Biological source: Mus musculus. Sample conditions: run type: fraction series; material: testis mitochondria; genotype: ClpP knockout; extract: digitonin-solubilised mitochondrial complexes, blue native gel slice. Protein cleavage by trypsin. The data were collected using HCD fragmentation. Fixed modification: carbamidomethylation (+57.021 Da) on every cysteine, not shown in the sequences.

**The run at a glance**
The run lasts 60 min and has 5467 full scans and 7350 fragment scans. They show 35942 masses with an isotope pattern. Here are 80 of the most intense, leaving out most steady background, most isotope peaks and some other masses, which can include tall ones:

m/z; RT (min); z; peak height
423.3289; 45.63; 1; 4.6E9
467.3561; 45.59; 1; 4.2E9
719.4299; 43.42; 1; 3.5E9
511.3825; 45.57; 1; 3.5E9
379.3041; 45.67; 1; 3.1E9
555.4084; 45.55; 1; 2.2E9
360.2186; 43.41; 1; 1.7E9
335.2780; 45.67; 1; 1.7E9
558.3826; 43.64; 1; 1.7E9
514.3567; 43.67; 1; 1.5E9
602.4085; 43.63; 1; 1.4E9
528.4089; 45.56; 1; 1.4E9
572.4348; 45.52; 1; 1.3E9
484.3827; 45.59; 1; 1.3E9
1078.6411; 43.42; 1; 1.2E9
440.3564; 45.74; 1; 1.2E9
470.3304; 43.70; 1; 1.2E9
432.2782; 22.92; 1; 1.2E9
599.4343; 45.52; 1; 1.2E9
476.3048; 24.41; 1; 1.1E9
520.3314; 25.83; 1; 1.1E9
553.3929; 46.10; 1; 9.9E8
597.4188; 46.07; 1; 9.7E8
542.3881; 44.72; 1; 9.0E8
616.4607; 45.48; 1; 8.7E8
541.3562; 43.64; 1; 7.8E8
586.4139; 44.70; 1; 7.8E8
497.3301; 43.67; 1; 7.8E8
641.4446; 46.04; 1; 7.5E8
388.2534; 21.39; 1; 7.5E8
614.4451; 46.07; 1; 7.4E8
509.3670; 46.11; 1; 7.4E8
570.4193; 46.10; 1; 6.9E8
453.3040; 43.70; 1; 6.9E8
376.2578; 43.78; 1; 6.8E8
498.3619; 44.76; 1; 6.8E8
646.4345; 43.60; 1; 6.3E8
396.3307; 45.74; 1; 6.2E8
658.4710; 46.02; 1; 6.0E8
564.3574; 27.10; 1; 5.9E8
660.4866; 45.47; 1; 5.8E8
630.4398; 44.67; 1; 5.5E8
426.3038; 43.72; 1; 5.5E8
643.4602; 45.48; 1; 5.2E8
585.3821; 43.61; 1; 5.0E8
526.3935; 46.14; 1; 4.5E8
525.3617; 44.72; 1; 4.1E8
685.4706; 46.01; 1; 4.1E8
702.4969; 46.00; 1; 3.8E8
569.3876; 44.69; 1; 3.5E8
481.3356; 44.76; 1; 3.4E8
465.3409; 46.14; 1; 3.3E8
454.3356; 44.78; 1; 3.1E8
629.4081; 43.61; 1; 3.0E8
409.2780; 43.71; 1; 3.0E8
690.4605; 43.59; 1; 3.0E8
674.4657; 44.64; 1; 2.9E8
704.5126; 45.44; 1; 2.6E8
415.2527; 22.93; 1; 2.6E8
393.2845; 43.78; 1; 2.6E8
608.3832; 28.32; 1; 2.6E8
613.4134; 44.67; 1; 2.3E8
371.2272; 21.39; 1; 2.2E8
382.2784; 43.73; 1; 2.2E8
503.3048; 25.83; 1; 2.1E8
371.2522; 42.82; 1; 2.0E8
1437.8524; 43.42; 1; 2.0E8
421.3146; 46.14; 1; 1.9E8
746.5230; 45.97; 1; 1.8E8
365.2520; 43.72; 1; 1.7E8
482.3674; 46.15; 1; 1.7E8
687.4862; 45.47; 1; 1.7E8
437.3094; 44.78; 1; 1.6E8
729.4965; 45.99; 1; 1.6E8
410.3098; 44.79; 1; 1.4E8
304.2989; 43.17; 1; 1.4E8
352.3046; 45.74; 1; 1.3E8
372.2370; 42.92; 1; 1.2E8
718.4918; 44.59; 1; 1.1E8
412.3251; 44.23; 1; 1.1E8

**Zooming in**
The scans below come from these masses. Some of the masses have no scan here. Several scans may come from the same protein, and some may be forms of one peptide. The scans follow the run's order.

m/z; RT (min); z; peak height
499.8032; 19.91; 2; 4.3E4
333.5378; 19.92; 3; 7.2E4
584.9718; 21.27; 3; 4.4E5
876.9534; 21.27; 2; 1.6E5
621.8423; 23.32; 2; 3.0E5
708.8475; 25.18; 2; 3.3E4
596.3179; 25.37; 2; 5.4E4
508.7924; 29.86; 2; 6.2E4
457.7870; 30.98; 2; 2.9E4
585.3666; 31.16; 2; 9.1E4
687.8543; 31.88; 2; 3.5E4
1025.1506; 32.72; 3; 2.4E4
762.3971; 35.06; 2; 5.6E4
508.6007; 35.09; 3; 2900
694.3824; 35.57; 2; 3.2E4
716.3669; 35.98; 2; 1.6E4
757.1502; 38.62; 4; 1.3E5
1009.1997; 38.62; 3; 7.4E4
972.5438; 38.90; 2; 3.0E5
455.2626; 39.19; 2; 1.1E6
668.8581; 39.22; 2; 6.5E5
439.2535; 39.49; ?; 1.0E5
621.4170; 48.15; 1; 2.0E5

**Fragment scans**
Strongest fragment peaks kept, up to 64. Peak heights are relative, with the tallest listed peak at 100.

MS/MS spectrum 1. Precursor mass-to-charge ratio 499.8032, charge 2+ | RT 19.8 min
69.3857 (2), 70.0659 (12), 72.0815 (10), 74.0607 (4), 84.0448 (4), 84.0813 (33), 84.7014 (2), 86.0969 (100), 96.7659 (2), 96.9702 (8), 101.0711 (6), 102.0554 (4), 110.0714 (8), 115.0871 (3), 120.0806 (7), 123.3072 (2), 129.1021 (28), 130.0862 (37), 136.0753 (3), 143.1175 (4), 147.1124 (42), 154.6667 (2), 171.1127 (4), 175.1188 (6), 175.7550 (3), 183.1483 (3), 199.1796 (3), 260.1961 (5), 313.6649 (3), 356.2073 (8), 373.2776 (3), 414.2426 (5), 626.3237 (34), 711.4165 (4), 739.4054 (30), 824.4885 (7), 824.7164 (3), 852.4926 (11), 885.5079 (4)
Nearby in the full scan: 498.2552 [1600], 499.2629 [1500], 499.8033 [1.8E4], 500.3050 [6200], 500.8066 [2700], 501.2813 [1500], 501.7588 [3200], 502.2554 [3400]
Rank 1: LGSRPDLIK
Certainty: 0.99
Close rivals: none found
Marked peaks: 70.0659 -> imm. P, 84.0813 -> imm. K-NH3, 86.0969 -> imm. L/I, 129.1021 -> y1-H2O, 130.0862 -> y1-NH3, 143.1175 -> a2, 147.1124 -> y1, 171.1127 -> b2, 260.1961 -> y2, 313.6649 -> b6²⁺, 373.2776 -> y3, 414.2426 -> b4, 626.3237 -> b6, 711.4165 -> a7, 739.4054 -> b7, 852.4926 -> b8, 885.5079 -> y8

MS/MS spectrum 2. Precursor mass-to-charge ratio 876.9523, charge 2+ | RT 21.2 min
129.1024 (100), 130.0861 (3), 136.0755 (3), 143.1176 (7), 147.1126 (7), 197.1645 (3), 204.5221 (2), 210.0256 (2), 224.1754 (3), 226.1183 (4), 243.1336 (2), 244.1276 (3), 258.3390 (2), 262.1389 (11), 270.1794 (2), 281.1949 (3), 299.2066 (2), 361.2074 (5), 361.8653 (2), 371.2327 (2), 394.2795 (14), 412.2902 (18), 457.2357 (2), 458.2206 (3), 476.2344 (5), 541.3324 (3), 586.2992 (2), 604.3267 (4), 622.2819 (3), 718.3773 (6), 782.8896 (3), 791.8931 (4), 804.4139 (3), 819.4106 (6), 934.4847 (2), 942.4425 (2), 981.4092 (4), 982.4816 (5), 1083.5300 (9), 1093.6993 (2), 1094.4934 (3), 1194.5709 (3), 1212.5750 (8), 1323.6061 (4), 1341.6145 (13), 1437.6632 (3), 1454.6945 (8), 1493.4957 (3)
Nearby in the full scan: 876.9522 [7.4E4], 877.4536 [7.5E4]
Rank 1: GLKLEETYTNKDVDK
Certainty: 0.99
Close rivals: none found
Marked peaks: 129.1024 -> y1-H2O, 130.0861 -> y1-NH3, 136.0755 -> imm. Y, 143.1176 -> a2, 147.1126 -> y1, 243.1336 -> internal-LE, 244.1276 -> y2-H2O, 262.1389 -> y2, 281.1949 -> b3-H2O, 299.2066 -> b3, 361.2074 -> y3, 394.2795 -> b4-H2O, 412.2902 -> b4, 457.2357 -> internal-NKDV, 458.2206 -> y4-H2O, 476.2344 -> y4, 541.3324 -> b5, 604.3267 -> y5, 718.3773 -> y6, 782.8896 -> y13-H2O²⁺, 791.8931 -> y13²⁺, 819.4106 -> y7, 934.4847 -> b8, 982.4816 -> y8, 1083.5300 -> y9, 1194.5709 -> y10-H2O, 1212.5750 -> y10, 1323.6061 -> y11-H2O, 1341.6145 -> y11, 1437.6632 -> y12-NH3, 1454.6945 -> y12

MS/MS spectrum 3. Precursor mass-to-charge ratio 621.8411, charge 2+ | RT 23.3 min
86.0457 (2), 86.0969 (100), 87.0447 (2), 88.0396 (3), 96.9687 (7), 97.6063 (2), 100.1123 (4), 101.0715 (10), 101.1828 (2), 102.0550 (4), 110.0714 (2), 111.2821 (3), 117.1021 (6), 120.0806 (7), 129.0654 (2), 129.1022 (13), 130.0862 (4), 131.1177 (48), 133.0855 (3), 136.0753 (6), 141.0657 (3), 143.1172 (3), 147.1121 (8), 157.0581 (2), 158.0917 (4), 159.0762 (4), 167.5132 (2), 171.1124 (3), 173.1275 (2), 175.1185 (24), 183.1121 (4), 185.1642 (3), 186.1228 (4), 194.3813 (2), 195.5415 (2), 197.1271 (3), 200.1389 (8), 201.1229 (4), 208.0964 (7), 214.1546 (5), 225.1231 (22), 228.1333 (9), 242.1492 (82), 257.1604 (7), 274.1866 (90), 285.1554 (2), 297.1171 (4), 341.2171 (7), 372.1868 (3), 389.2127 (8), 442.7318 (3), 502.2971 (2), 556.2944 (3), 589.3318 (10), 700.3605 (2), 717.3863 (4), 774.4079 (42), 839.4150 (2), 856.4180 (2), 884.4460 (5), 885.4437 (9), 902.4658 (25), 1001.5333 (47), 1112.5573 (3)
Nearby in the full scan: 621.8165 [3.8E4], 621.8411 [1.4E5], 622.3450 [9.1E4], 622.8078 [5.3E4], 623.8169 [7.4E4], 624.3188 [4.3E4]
Rank 1: LQVQGQSIDVR
Certainty: 0.99
Close rivals: none found
Marked peaks: 86.0969 -> imm. L/I, 88.0396 -> imm. D, 101.0715 -> imm. Q, 158.0917 -> y1-NH3, 173.1275 -> internal-SI-CO, 175.1185 -> y1, 183.1121 -> internal-SI-H2O, 200.1389 -> internal-QV-CO, 201.1229 -> internal-SI, 214.1546 -> a2, 225.1231 -> b2-NH3, 228.1333 -> internal-QV, 242.1492 -> b2, 257.1604 -> y2-NH3, 274.1866 -> y2, 285.1554 -> internal-VQG, 341.2171 -> b3, 372.1868 -> y3-NH3, 389.2127 -> y3, 442.7318 -> y8-H2O²⁺, 502.2971 -> y4, 556.2944 -> y10-H2O²⁺, 589.3318 -> y5, 700.3605 -> y6-NH3, 717.3863 -> y6, 774.4079 -> y7, 885.4437 -> y8-NH3, 902.4658 -> y8, 1001.5333 -> y9, 1112.5573 -> y10-NH3

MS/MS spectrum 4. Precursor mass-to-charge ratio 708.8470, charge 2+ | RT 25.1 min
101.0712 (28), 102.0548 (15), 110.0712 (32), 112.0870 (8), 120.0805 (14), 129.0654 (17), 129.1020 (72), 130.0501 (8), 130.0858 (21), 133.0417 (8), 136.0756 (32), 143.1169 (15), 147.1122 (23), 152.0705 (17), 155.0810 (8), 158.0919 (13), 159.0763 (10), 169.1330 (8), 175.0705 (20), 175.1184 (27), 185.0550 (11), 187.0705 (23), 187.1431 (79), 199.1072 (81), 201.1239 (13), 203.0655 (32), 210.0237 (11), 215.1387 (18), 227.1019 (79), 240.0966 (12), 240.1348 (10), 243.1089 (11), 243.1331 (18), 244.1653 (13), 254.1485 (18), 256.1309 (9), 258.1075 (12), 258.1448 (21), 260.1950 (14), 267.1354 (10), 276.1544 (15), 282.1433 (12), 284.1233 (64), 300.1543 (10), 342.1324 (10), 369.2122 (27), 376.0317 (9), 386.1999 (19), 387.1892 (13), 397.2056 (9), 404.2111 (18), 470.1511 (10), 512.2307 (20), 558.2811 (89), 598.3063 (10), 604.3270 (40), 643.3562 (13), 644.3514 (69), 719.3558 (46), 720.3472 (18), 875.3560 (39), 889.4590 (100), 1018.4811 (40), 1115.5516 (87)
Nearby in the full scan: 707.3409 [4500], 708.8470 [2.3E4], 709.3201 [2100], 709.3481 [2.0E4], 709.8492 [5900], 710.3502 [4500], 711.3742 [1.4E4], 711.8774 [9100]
Rank 1: DSVPEGIDSLQEK
Certainty: 0.99
Close rivals: none found
Marked peaks: 101.0712 -> imm. Q, 102.0548 -> imm. E, 129.1020 -> y1-H2O, 130.0858 -> y1-NH3, 147.1122 -> y1, 175.0705 -> a2, 185.0550 -> b2-H2O, 203.0655 -> b2, 258.1448 -> y2-H2O, 276.1544 -> y2, 282.1433 -> internal-EGI-H2O, 284.1233 -> b3-H2O, 300.1543 -> internal-EGI, 386.1999 -> y3-H2O, 387.1892 -> y3-NH3, 397.2056 -> internal-PEGI, 404.2111 -> y3, 512.2307 -> internal-PEGID, 558.2811 -> y10²⁺, 604.3270 -> y5, 719.3558 -> y6, 889.4590 -> y8, 1115.5516 -> y10

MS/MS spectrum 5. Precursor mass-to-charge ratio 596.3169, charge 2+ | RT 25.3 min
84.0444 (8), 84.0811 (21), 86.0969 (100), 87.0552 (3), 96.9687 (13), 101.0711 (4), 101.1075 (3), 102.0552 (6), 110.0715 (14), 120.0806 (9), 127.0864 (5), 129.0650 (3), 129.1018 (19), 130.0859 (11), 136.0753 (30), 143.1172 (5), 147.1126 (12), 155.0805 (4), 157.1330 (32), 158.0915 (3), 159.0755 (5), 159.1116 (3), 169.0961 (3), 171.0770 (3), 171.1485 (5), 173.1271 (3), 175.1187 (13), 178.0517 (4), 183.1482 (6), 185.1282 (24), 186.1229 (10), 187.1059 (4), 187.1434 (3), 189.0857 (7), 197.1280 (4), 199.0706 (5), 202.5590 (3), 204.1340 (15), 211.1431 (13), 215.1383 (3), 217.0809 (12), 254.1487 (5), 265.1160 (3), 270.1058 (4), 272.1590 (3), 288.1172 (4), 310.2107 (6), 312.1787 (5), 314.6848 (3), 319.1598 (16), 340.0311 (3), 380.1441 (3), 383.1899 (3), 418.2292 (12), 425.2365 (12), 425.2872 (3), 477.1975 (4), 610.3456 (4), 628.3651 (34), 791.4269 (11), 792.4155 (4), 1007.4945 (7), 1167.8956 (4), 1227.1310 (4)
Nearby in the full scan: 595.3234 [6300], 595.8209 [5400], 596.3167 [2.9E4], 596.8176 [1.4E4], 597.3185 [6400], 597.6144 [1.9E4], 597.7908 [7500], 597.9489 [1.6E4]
Rank 1: LASEYPLVDGK
Certainty: 0.99
Close rivals: none found
Marked peaks: 84.0444 -> imm. E-H2O, 84.0811 -> imm. K-NH3, 86.0969 -> imm. L/I, 101.1075 -> imm. K, 102.0552 -> imm. E, 129.1018 -> y1-H2O, 130.0859 -> y1-NH3, 136.0753 -> imm. Y, 147.1126 -> y1, 157.1330 -> a2, 159.0755 -> internal-AS, 183.1482 -> internal-PL-CO, 185.1282 -> b2, 186.1229 -> y2-H2O, 187.1059 -> y2-NH3, 189.0857 -> internal-SE-CO, 199.0706 -> internal-SE-H2O, 204.1340 -> y2, 211.1431 -> internal-PL, 217.0809 -> internal-SE, 254.1487 -> b3-H2O, 270.1058 -> internal-ASE-H2O, 272.1590 -> b3, 288.1172 -> internal-ASE, 310.2107 -> internal-PLV, 314.6848 -> y6²⁺, 319.1598 -> y3, 380.1441 -> internal-SEY, 383.1899 -> b4-H2O, 418.2292 -> y4, 425.2365 -> internal-PLVD, 477.1975 -> internal-SEYP, 628.3651 -> y6, 791.4269 -> y7, 1007.4945 -> y9

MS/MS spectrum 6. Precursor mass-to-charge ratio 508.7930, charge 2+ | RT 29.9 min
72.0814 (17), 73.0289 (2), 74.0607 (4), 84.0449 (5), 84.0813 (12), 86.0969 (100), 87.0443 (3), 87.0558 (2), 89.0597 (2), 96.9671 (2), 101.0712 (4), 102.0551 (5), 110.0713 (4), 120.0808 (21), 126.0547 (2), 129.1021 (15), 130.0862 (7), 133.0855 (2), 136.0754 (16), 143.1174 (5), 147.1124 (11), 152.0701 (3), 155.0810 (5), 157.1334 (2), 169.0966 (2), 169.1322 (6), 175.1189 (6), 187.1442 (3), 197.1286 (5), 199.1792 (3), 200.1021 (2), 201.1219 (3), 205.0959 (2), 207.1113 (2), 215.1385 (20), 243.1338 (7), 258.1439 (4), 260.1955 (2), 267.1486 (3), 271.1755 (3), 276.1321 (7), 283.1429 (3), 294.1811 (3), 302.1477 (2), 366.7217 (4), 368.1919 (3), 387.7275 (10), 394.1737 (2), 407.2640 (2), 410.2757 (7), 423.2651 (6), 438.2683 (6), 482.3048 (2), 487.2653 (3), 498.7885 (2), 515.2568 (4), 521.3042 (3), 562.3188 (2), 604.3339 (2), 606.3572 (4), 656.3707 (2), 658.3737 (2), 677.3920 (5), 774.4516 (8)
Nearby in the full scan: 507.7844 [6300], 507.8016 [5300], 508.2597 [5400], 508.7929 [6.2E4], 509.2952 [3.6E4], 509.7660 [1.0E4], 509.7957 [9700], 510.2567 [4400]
Rank 1: IEPGVNFLK
Certainty: 0.99
Close rivals: none found
Marked peaks: 72.0814 -> imm. V, 84.0449 -> imm. E-H2O, 84.0813 -> imm. K-NH3, 86.0969 -> imm. L/I, 87.0558 -> imm. N, 102.0551 -> imm. E, 120.0808 -> imm. F, 129.1021 -> y1-H2O, 130.0862 -> y1-NH3, 147.1124 -> y1, 155.0810 -> internal-PG, 215.1385 -> a2, 243.1338 -> b2, 260.1955 -> y2, 368.1919 -> internal-PGVN, 387.7275 -> y7²⁺, 407.2640 -> y3, 515.2568 -> internal-PGVNF, 521.3042 -> y4, 677.3920 -> y6, 774.4516 -> y7

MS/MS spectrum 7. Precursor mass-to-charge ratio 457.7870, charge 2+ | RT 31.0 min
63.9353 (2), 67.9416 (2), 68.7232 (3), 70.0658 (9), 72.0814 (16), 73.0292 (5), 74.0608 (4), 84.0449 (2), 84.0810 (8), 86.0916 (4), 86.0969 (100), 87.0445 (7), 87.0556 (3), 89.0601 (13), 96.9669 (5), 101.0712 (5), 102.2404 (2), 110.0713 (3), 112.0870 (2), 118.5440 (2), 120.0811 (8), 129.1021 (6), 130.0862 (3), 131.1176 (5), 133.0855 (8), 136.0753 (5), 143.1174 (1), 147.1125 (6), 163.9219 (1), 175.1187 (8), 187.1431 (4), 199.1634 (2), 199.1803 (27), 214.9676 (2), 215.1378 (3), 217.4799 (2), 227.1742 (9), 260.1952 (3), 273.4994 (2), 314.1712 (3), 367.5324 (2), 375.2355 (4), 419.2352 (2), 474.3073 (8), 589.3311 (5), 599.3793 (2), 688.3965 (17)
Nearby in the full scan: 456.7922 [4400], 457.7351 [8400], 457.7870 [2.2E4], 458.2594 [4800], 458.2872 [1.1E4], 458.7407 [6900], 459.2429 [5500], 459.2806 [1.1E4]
Rank 1: LIVDVLSR
Certainty: 0.99
Close rivals: none found
Marked peaks: 72.0814 -> imm. V, 86.0969 -> imm. L/I, 112.0870 -> imm. R-NH3, 175.1187 -> y1, 199.1803 -> a2, 227.1742 -> b2, 314.1712 -> internal-VDV, 375.2355 -> y3, 474.3073 -> y4, 589.3311 -> y5, 688.3965 -> y6

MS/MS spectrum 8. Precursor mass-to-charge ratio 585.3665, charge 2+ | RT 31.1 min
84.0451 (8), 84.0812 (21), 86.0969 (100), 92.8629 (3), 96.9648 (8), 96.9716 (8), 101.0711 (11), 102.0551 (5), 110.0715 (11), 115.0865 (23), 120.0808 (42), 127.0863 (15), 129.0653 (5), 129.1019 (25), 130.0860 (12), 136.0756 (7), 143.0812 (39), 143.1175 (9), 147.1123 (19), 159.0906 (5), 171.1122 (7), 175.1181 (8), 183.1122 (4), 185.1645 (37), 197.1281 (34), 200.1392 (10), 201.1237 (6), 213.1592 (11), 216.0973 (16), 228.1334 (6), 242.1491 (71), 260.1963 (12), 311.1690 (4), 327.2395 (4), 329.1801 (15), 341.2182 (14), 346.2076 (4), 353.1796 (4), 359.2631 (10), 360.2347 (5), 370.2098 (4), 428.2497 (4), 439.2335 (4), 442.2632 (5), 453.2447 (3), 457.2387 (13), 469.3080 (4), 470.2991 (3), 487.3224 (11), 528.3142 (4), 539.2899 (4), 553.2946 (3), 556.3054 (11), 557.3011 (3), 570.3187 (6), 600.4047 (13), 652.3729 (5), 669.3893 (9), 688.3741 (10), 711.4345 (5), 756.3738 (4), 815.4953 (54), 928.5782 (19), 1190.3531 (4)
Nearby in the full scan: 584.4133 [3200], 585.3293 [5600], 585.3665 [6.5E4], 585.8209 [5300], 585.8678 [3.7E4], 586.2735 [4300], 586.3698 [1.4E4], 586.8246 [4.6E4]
Rank 1: AAVISQLQVLK
Certainty: 0.99
Close rivals: none found
Marked peaks: 84.0451 -> imm. Q-NH3, 84.0812 -> imm. K-NH3, 86.0969 -> imm. L/I, 101.0711 -> imm. Q, 115.0865 -> a2, 129.1019 -> y1-H2O, 130.0860 -> y1-NH3, 143.0812 -> b2, 143.1175 -> internal-AV-CO, 147.1123 -> y1, 171.1122 -> internal-AV, 183.1122 -> internal-IS-H2O, 185.1645 -> internal-VI-CO, 200.1392 -> internal-QV-CO, 201.1237 -> internal-IS, 213.1592 -> internal-VI, 216.0973 -> internal-SQ, 228.1334 -> internal-QV, 242.1491 -> b3, 260.1963 -> y2, 311.1690 -> internal-ISQ-H2O, 329.1801 -> internal-ISQ, 341.2182 -> internal-LQV, 359.2631 -> y3, 370.2098 -> internal-QLQ, 428.2497 -> internal-VISQ, 442.2632 -> b5, 457.2387 -> internal-SQLQ, 469.3080 -> y4-H2O, 470.2991 -> y4-NH3, 487.3224 -> y4, 553.2946 -> b6-NH3, 570.3187 -> b6, 600.4047 -> y5, 711.4345 -> y6-NH3, 815.4953 -> y7, 928.5782 -> y8

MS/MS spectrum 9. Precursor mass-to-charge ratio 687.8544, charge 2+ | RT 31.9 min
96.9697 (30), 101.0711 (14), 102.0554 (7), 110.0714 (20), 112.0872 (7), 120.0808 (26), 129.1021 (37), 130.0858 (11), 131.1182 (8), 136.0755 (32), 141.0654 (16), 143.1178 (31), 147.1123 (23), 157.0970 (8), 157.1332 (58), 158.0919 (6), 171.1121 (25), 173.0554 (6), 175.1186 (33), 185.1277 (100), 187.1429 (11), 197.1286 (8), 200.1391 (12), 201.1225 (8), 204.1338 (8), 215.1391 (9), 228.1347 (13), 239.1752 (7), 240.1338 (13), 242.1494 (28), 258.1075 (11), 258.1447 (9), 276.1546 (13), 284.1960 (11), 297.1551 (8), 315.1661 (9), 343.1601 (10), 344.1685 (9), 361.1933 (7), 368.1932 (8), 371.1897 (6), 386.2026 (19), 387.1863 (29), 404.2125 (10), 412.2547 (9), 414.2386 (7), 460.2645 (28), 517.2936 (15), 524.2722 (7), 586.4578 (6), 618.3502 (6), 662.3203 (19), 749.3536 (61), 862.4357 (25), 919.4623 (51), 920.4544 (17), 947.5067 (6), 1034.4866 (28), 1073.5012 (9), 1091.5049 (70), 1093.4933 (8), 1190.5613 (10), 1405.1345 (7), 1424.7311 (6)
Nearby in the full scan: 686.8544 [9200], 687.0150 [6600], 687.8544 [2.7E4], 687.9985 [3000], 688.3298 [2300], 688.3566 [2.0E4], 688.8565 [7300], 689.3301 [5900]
Rank 1: LAVGN(+0.98)GLSSDVWR
Certainty: 0.99
Close rivals: none found
Marked peaks: 112.0872 -> imm. R-NH3, 129.1021 -> internal-VG-CO, 143.1178 -> internal-AV-CO, 157.0970 -> internal-VG, 157.1332 -> a2, 158.0919 -> y1-NH3, 171.1121 -> internal-AV, 173.0554 -> internal-GN(+0.98), 175.1186 -> y1, 185.1277 -> b2, 201.1225 -> internal-LS, 228.1347 -> internal-AVG, 240.1338 -> internal-GLS-H2O, 258.1447 -> internal-GLS, 284.1960 -> b3, 343.1601 -> internal-AVGN(+0.98), 344.1685 -> y2-NH3, 361.1933 -> y2, 460.2645 -> y3, 662.3203 -> y5, 749.3536 -> y6, 862.4357 -> y7, 919.4623 -> y8, 1034.4866 -> y9, 1073.5012 -> y10-H2O, 1091.5049 -> y10, 1190.5613 -> y11

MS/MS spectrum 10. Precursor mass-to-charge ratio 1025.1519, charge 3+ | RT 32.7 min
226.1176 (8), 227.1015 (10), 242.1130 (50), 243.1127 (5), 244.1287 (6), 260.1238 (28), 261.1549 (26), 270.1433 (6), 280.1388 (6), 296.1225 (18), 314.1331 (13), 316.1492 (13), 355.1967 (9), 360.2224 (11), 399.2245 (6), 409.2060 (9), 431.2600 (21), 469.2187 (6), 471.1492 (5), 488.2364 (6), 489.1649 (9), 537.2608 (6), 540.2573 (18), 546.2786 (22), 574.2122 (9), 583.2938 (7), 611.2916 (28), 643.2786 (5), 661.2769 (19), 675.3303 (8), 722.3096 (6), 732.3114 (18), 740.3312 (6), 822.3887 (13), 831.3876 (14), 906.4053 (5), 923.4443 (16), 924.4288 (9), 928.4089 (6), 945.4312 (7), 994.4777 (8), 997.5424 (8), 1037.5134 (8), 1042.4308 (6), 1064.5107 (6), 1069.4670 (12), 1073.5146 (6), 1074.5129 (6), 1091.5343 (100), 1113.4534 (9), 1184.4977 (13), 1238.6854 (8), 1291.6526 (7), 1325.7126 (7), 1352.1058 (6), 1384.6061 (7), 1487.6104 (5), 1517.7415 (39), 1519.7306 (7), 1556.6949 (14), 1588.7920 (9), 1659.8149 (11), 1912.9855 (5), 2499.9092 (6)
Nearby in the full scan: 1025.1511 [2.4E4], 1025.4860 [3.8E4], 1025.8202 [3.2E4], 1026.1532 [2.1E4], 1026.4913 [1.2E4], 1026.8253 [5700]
Rank 1: TASIDSNQEPYAHAAPESIPATFEDAVNK
Certainty: 0.99
Close rivals: none found
Marked peaks: 227.1015 -> internal-EP, 242.1130 -> b3-H2O, 244.1287 -> y2-NH3, 260.1238 -> b3, 261.1549 -> y2, 270.1433 -> internal-PAT, 280.1388 -> internal-AHA, 296.1225 -> internal-PES-H2O, 314.1331 -> internal-PES, 316.1492 -> internal-SID, 355.1967 -> b4-H2O, 360.2224 -> y3, 431.2600 -> y4, 469.2187 -> internal-PYAH, 488.2364 -> b5, 537.2608 -> y10-H2O²⁺, 540.2573 -> internal-PYAHA, 546.2786 -> y5, 611.2916 -> internal-PYAHAA, 661.2769 -> internal-PATFED, 675.3303 -> y6, 822.3887 -> y7, 923.4443 -> y8, 928.4089 -> b9-H2O, 994.4777 -> y9, 1064.5107 -> y20²⁺, 1073.5146 -> y10-H2O, 1074.5129 -> y10-NH3, 1091.5343 -> y10, 1291.6526 -> y12, 1517.7415 -> y14, 1556.6949 -> b15, 1588.7920 -> y15, 1659.8149 -> y16

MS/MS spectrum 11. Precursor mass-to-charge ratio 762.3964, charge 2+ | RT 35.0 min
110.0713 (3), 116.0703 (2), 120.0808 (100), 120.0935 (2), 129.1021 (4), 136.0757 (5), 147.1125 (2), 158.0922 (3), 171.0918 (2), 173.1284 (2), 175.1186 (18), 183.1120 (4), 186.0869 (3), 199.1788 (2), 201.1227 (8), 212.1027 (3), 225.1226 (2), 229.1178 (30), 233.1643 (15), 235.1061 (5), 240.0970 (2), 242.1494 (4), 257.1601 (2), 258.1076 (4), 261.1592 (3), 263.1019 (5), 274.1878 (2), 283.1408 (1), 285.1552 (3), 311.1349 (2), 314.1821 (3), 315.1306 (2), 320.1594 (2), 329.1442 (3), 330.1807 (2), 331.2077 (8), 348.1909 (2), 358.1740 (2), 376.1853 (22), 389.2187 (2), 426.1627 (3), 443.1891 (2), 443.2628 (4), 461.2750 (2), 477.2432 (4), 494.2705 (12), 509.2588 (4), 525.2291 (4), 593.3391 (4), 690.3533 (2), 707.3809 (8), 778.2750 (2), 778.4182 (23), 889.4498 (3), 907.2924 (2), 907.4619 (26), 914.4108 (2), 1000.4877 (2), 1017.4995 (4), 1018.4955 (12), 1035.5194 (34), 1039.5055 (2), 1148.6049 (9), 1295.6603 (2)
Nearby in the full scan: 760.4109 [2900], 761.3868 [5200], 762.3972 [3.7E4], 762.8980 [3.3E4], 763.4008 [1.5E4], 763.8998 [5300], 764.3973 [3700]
Rank 1: LDFIQEANVYGVR
Certainty: 0.99
Close rivals: none found
Marked peaks: 120.0808 -> imm. F, 136.0757 -> imm. Y, 158.0922 -> y1-NH3, 175.1186 -> y1, 186.0869 -> internal-AN, 201.1227 -> a2, 229.1178 -> b2, 233.1643 -> internal-FI-CO, 235.1061 -> internal-DF-CO, 240.0970 -> internal-QE-H2O, 242.1494 -> internal-IQ, 257.1601 -> y2-NH3, 258.1076 -> internal-QE, 261.1592 -> internal-FI, 263.1019 -> internal-DF, 274.1878 -> y2, 285.1552 -> internal-ANV, 311.1349 -> internal-QEA-H2O, 314.1821 -> y3-NH3, 315.1306 -> internal-EAN, 320.1594 -> internal-VYG, 329.1442 -> internal-QEA, 331.2077 -> y3, 348.1909 -> a3, 358.1740 -> b3-H2O, 376.1853 -> b3, 389.2187 -> internal-FIQ, 443.1891 -> internal-QEAN, 477.2432 -> y4-NH3, 494.2705 -> y4, 509.2588 -> y9-H2O²⁺, 593.3391 -> y5, 690.3533 -> y6-NH3, 707.3809 -> y6, 778.4182 -> y7, 889.4498 -> y8-H2O, 907.4619 -> y8, 1017.4995 -> y9-H2O, 1018.4955 -> y9-NH3, 1035.5194 -> y9, 1148.6049 -> y10, 1295.6603 -> y11

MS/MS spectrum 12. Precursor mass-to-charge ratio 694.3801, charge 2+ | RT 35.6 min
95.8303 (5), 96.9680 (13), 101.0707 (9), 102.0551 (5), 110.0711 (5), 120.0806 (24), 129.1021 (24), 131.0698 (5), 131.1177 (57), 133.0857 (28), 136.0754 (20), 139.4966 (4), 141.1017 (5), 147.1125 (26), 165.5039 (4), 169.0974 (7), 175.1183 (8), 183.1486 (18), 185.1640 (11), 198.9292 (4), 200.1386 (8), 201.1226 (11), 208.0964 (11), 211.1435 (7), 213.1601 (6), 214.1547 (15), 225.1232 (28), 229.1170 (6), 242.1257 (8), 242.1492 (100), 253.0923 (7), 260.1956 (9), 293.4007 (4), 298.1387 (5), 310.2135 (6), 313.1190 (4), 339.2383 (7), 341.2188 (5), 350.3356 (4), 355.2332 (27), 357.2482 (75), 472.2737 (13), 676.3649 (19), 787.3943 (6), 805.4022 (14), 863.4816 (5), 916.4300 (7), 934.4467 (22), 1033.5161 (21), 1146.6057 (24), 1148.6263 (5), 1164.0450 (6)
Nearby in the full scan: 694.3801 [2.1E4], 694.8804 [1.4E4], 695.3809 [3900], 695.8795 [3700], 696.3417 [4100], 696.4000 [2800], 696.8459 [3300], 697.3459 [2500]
Rank 1: LQLVEEGFDPLK
Certainty: 0.99
Close rivals: none found
Marked peaks: 101.0707 -> imm. Q, 102.0551 -> imm. E, 120.0806 -> imm. F, 129.1021 -> y1-H2O, 147.1125 -> y1, 183.1486 -> internal-PL-CO, 185.1640 -> internal-LV-CO, 201.1226 -> internal-VE-CO, 211.1435 -> internal-PL, 213.1601 -> internal-LV, 214.1547 -> a2, 225.1232 -> b2-NH3, 229.1170 -> internal-VE, 242.1492 -> b2, 260.1956 -> y2, 339.2383 -> y3-H2O, 341.2188 -> internal-QLV, 355.2332 -> b3, 357.2482 -> y3, 472.2737 -> y4, 676.3649 -> y6, 787.3943 -> y7-H2O, 805.4022 -> y7, 916.4300 -> y8-H2O, 934.4467 -> y8, 1033.5161 -> y9, 1146.6057 -> y10

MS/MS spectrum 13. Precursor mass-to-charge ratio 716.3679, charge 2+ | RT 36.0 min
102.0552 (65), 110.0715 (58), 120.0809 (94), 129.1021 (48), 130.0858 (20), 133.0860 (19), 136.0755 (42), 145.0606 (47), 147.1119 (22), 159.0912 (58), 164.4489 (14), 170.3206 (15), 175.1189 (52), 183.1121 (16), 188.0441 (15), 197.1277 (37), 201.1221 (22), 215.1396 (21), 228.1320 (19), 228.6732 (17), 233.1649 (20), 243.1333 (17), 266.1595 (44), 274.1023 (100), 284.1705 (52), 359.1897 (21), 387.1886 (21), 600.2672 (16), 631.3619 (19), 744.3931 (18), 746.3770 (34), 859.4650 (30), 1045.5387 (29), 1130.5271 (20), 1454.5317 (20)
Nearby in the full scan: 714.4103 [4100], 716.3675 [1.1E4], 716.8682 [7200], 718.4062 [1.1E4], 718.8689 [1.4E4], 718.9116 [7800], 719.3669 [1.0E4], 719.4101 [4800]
Rank 1: SGELWLDAYLHK
Certainty: 0.99
Close rivals: none found
Marked peaks: 102.0552 -> imm. E, 110.0715 -> imm. H, 129.1021 -> y1-H2O, 130.0858 -> y1-NH3, 136.0755 -> imm. Y, 145.0606 -> b2, 147.1119 -> y1, 159.0912 -> imm. W, 215.1396 -> internal-EL-CO, 243.1333 -> internal-EL, 266.1595 -> y2-H2O, 274.1023 -> b3, 284.1705 -> y2, 359.1897 -> a4, 387.1886 -> b4, 631.3619 -> y5, 746.3770 -> y6, 859.4650 -> y7, 1045.5387 -> y8

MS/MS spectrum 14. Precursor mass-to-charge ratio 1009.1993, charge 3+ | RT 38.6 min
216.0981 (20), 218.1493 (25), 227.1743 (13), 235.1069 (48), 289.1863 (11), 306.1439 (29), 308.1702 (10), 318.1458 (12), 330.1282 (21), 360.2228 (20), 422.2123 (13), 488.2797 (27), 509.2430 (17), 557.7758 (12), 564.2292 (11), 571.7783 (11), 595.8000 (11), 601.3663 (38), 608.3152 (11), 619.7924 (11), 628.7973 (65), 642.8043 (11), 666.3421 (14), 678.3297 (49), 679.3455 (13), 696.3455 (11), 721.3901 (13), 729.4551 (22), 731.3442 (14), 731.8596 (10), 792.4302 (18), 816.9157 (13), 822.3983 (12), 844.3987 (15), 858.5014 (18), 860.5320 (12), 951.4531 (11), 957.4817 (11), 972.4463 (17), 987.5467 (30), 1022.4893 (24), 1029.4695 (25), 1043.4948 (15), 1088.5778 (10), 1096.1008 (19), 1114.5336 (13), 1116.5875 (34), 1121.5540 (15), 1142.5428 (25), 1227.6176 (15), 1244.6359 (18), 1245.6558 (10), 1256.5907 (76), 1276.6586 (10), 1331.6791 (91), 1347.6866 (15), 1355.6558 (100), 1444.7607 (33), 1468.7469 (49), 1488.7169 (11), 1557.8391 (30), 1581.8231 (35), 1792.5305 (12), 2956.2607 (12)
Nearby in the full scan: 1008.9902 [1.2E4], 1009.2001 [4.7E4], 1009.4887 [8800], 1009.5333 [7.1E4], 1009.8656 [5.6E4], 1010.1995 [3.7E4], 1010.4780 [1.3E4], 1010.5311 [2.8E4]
Rank 1: AYAEELASHGLNVILISQEEEKLQAAAK
Certainty: 0.99
Close rivals: none found
Marked peaks: 216.0981 -> internal-SQ, 218.1493 -> y2, 227.1743 -> internal-IL, 235.1069 -> b2, 289.1863 -> y3, 306.1439 -> b3, 308.1702 -> internal-HGL, 330.1282 -> internal-AEE, 360.2228 -> y4, 422.2123 -> internal-HGLN, 488.2797 -> y5, 564.2292 -> b5, 571.7783 -> b11²⁺, 601.3663 -> y6, 619.7924 -> b12-H2O²⁺, 628.7973 -> b12²⁺, 666.3421 -> y12²⁺, 678.3297 -> b13²⁺, 729.4551 -> y7, 858.5014 -> y8, 972.4463 -> b9, 987.5467 -> y9, 1029.4695 -> b10, 1096.1008 -> y20²⁺, 1116.5875 -> y10, 1142.5428 -> b11, 1227.6176 -> y11-NH3, 1244.6359 -> y11, 1256.5907 -> b12, 1331.6791 -> y12, 1355.6558 -> b13, 1444.7607 -> y13, 1468.7469 -> b14, 1557.8391 -> y14, 1581.8231 -> b15

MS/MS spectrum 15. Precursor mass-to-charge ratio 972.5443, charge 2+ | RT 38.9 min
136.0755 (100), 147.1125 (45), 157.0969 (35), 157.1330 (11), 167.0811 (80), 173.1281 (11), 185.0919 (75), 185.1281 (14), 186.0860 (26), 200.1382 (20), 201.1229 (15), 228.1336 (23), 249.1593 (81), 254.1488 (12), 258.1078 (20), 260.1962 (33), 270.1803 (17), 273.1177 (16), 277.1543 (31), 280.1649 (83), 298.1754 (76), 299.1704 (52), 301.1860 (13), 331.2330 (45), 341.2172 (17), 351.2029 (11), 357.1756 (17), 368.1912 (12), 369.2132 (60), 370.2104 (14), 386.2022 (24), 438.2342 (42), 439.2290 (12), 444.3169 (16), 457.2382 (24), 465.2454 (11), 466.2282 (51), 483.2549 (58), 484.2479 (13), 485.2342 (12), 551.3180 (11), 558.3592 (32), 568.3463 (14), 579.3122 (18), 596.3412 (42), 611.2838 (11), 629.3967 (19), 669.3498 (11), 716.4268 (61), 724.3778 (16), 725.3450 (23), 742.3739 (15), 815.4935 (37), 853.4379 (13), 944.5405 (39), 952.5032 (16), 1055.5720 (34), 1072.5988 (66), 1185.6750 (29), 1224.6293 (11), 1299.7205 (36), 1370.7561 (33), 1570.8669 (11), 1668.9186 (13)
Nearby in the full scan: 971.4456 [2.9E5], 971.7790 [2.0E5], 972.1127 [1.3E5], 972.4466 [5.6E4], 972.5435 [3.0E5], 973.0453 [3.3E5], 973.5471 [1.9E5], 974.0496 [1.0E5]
Rank 1: LYPSLANIQEVSANIAIK
Certainty: 0.99
Close rivals: none found
Marked peaks: 136.0755 -> imm. Y, 147.1125 -> y1, 249.1593 -> a2, 260.1962 -> y2, 273.1177 -> internal-SAN, 277.1543 -> b2, 280.1649 -> internal-PSL-H2O, 298.1754 -> internal-PSL, 299.1704 -> internal-LAN, 331.2330 -> y3, 357.1756 -> internal-QEV, 369.2132 -> internal-PSLA, 370.2104 -> internal-ANIA, 386.2022 -> internal-SLAN, 444.3169 -> y4, 483.2549 -> internal-PSLAN, 485.2342 -> internal-NIQE, 558.3592 -> y5, 596.3412 -> internal-PSLANI, 629.3967 -> y6, 716.4268 -> y7, 742.3739 -> b7-NH3, 815.4935 -> y8, 944.5405 -> y9, 1055.5720 -> y10-NH3, 1072.5988 -> y10, 1185.6750 -> y11, 1299.7205 -> y12, 1370.7561 -> y13, 1570.8669 -> y15

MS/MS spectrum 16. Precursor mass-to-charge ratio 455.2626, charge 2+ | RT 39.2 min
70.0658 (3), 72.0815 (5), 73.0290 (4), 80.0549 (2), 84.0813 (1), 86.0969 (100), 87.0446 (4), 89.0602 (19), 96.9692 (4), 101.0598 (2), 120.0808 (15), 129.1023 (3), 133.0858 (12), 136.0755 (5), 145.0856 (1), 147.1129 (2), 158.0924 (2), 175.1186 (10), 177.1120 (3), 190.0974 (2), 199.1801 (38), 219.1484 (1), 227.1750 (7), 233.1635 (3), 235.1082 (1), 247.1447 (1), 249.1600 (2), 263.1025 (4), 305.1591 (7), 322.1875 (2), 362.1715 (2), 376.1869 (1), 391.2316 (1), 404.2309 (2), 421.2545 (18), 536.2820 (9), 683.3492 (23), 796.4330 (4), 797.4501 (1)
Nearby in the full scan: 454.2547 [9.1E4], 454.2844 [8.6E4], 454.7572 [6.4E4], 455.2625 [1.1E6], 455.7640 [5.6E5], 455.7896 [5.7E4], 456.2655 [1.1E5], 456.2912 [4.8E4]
Rank 1: LLFDVFR
Certainty: 0.99
Close rivals: none found
Marked peaks: 72.0815 -> imm. V, 86.0969 -> imm. L/I, 120.0808 -> imm. F, 158.0924 -> y1-NH3, 175.1186 -> y1, 199.1801 -> a2, 219.1484 -> internal-VF-CO, 227.1750 -> b2, 235.1082 -> internal-FD-CO, 247.1447 -> internal-VF, 263.1025 -> internal-FD, 305.1591 -> y2-NH3, 322.1875 -> y2, 362.1715 -> internal-FDV, 376.1869 -> internal-LFD, 404.2309 -> y3-NH3, 421.2545 -> y3, 536.2820 -> y4, 683.3492 -> y5, 796.4330 -> y6

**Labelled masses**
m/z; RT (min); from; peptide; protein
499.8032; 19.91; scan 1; LGSRPDLIK; Hsdl1
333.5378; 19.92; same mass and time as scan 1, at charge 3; LGSRPDLIK; Hsdl1
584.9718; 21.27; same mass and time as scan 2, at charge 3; GLKLEETYTNKDVDK; Hmgcs2
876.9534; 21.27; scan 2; GLKLEETYTNKDVDK; Hmgcs2
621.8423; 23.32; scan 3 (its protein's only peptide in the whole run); LQVQGQSIDVR; Slc25a14 (rests on one peptide)
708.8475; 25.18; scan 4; DSVPEGIDSLQEK; Slc27a6
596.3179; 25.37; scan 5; LASEYPLVDGK; Hmgcs2
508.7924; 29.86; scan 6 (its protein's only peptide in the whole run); IEPGVNFLK; Lman2 (rests on one peptide)
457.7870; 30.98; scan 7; LIVDVLSR; Nags
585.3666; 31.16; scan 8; AAVISQLQVLK; Slc27a6
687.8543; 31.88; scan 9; LAVGN(+0.98)GLSSDVWR; Slc27a6
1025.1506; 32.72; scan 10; TASIDSNQEPYAHAAPESIPATFEDAVNK; Me2
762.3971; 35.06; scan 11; LDFIQEANVYGVR; Slc27a6
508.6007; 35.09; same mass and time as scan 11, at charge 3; LDFIQEANVYGVR; Slc27a6
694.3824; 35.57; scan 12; LQLVEEGFDPLK; Slc27a6
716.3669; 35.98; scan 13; SGELWLDAYLHK; Fads2
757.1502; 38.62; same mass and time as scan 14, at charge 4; AYAEELASHGLNVILISQEEEKLQAAAK; Hsdl1
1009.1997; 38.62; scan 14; AYAEELASHGLNVILISQEEEKLQAAAK; Hsdl1
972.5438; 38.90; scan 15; LYPSLANIQEVSANIAIK; Me2
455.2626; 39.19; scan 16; LLFDVFR; Slc27a6
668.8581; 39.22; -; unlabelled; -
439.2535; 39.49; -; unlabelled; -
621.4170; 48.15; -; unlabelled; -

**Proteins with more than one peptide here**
- Scans 1 and 14: 2 peptides of Inactive hydroxysteroid dehydrogenase-like protein 1 (Hsdl1, Q8BTX9). These scans cover residues 56-64 and 82-109 of its 330 residues.
- Scans 2 and 5: 2 peptides of Hydroxymethylglutaryl-CoA synthase, mitochondrial (Hmgcs2, P54869). These scans cover residues 246-256 and 340-354 of its 508 residues.
- Scans 4, 8, 9, 11, 12 and 16: 6 peptides of Long-chain fatty acid transport protein 6 (Slc27a6, E9Q9W4). These scans cover residues 184-196, 233-243, 334-346, 448-454, 503-515 and 575-586 of its 619 residues.
- Scans 10 and 15: 2 peptides of NAD-dependent malic enzyme, mitochondrial (Me2, Q99KE1). These scans cover residues 355-383 and 512-529 of its 589 residues.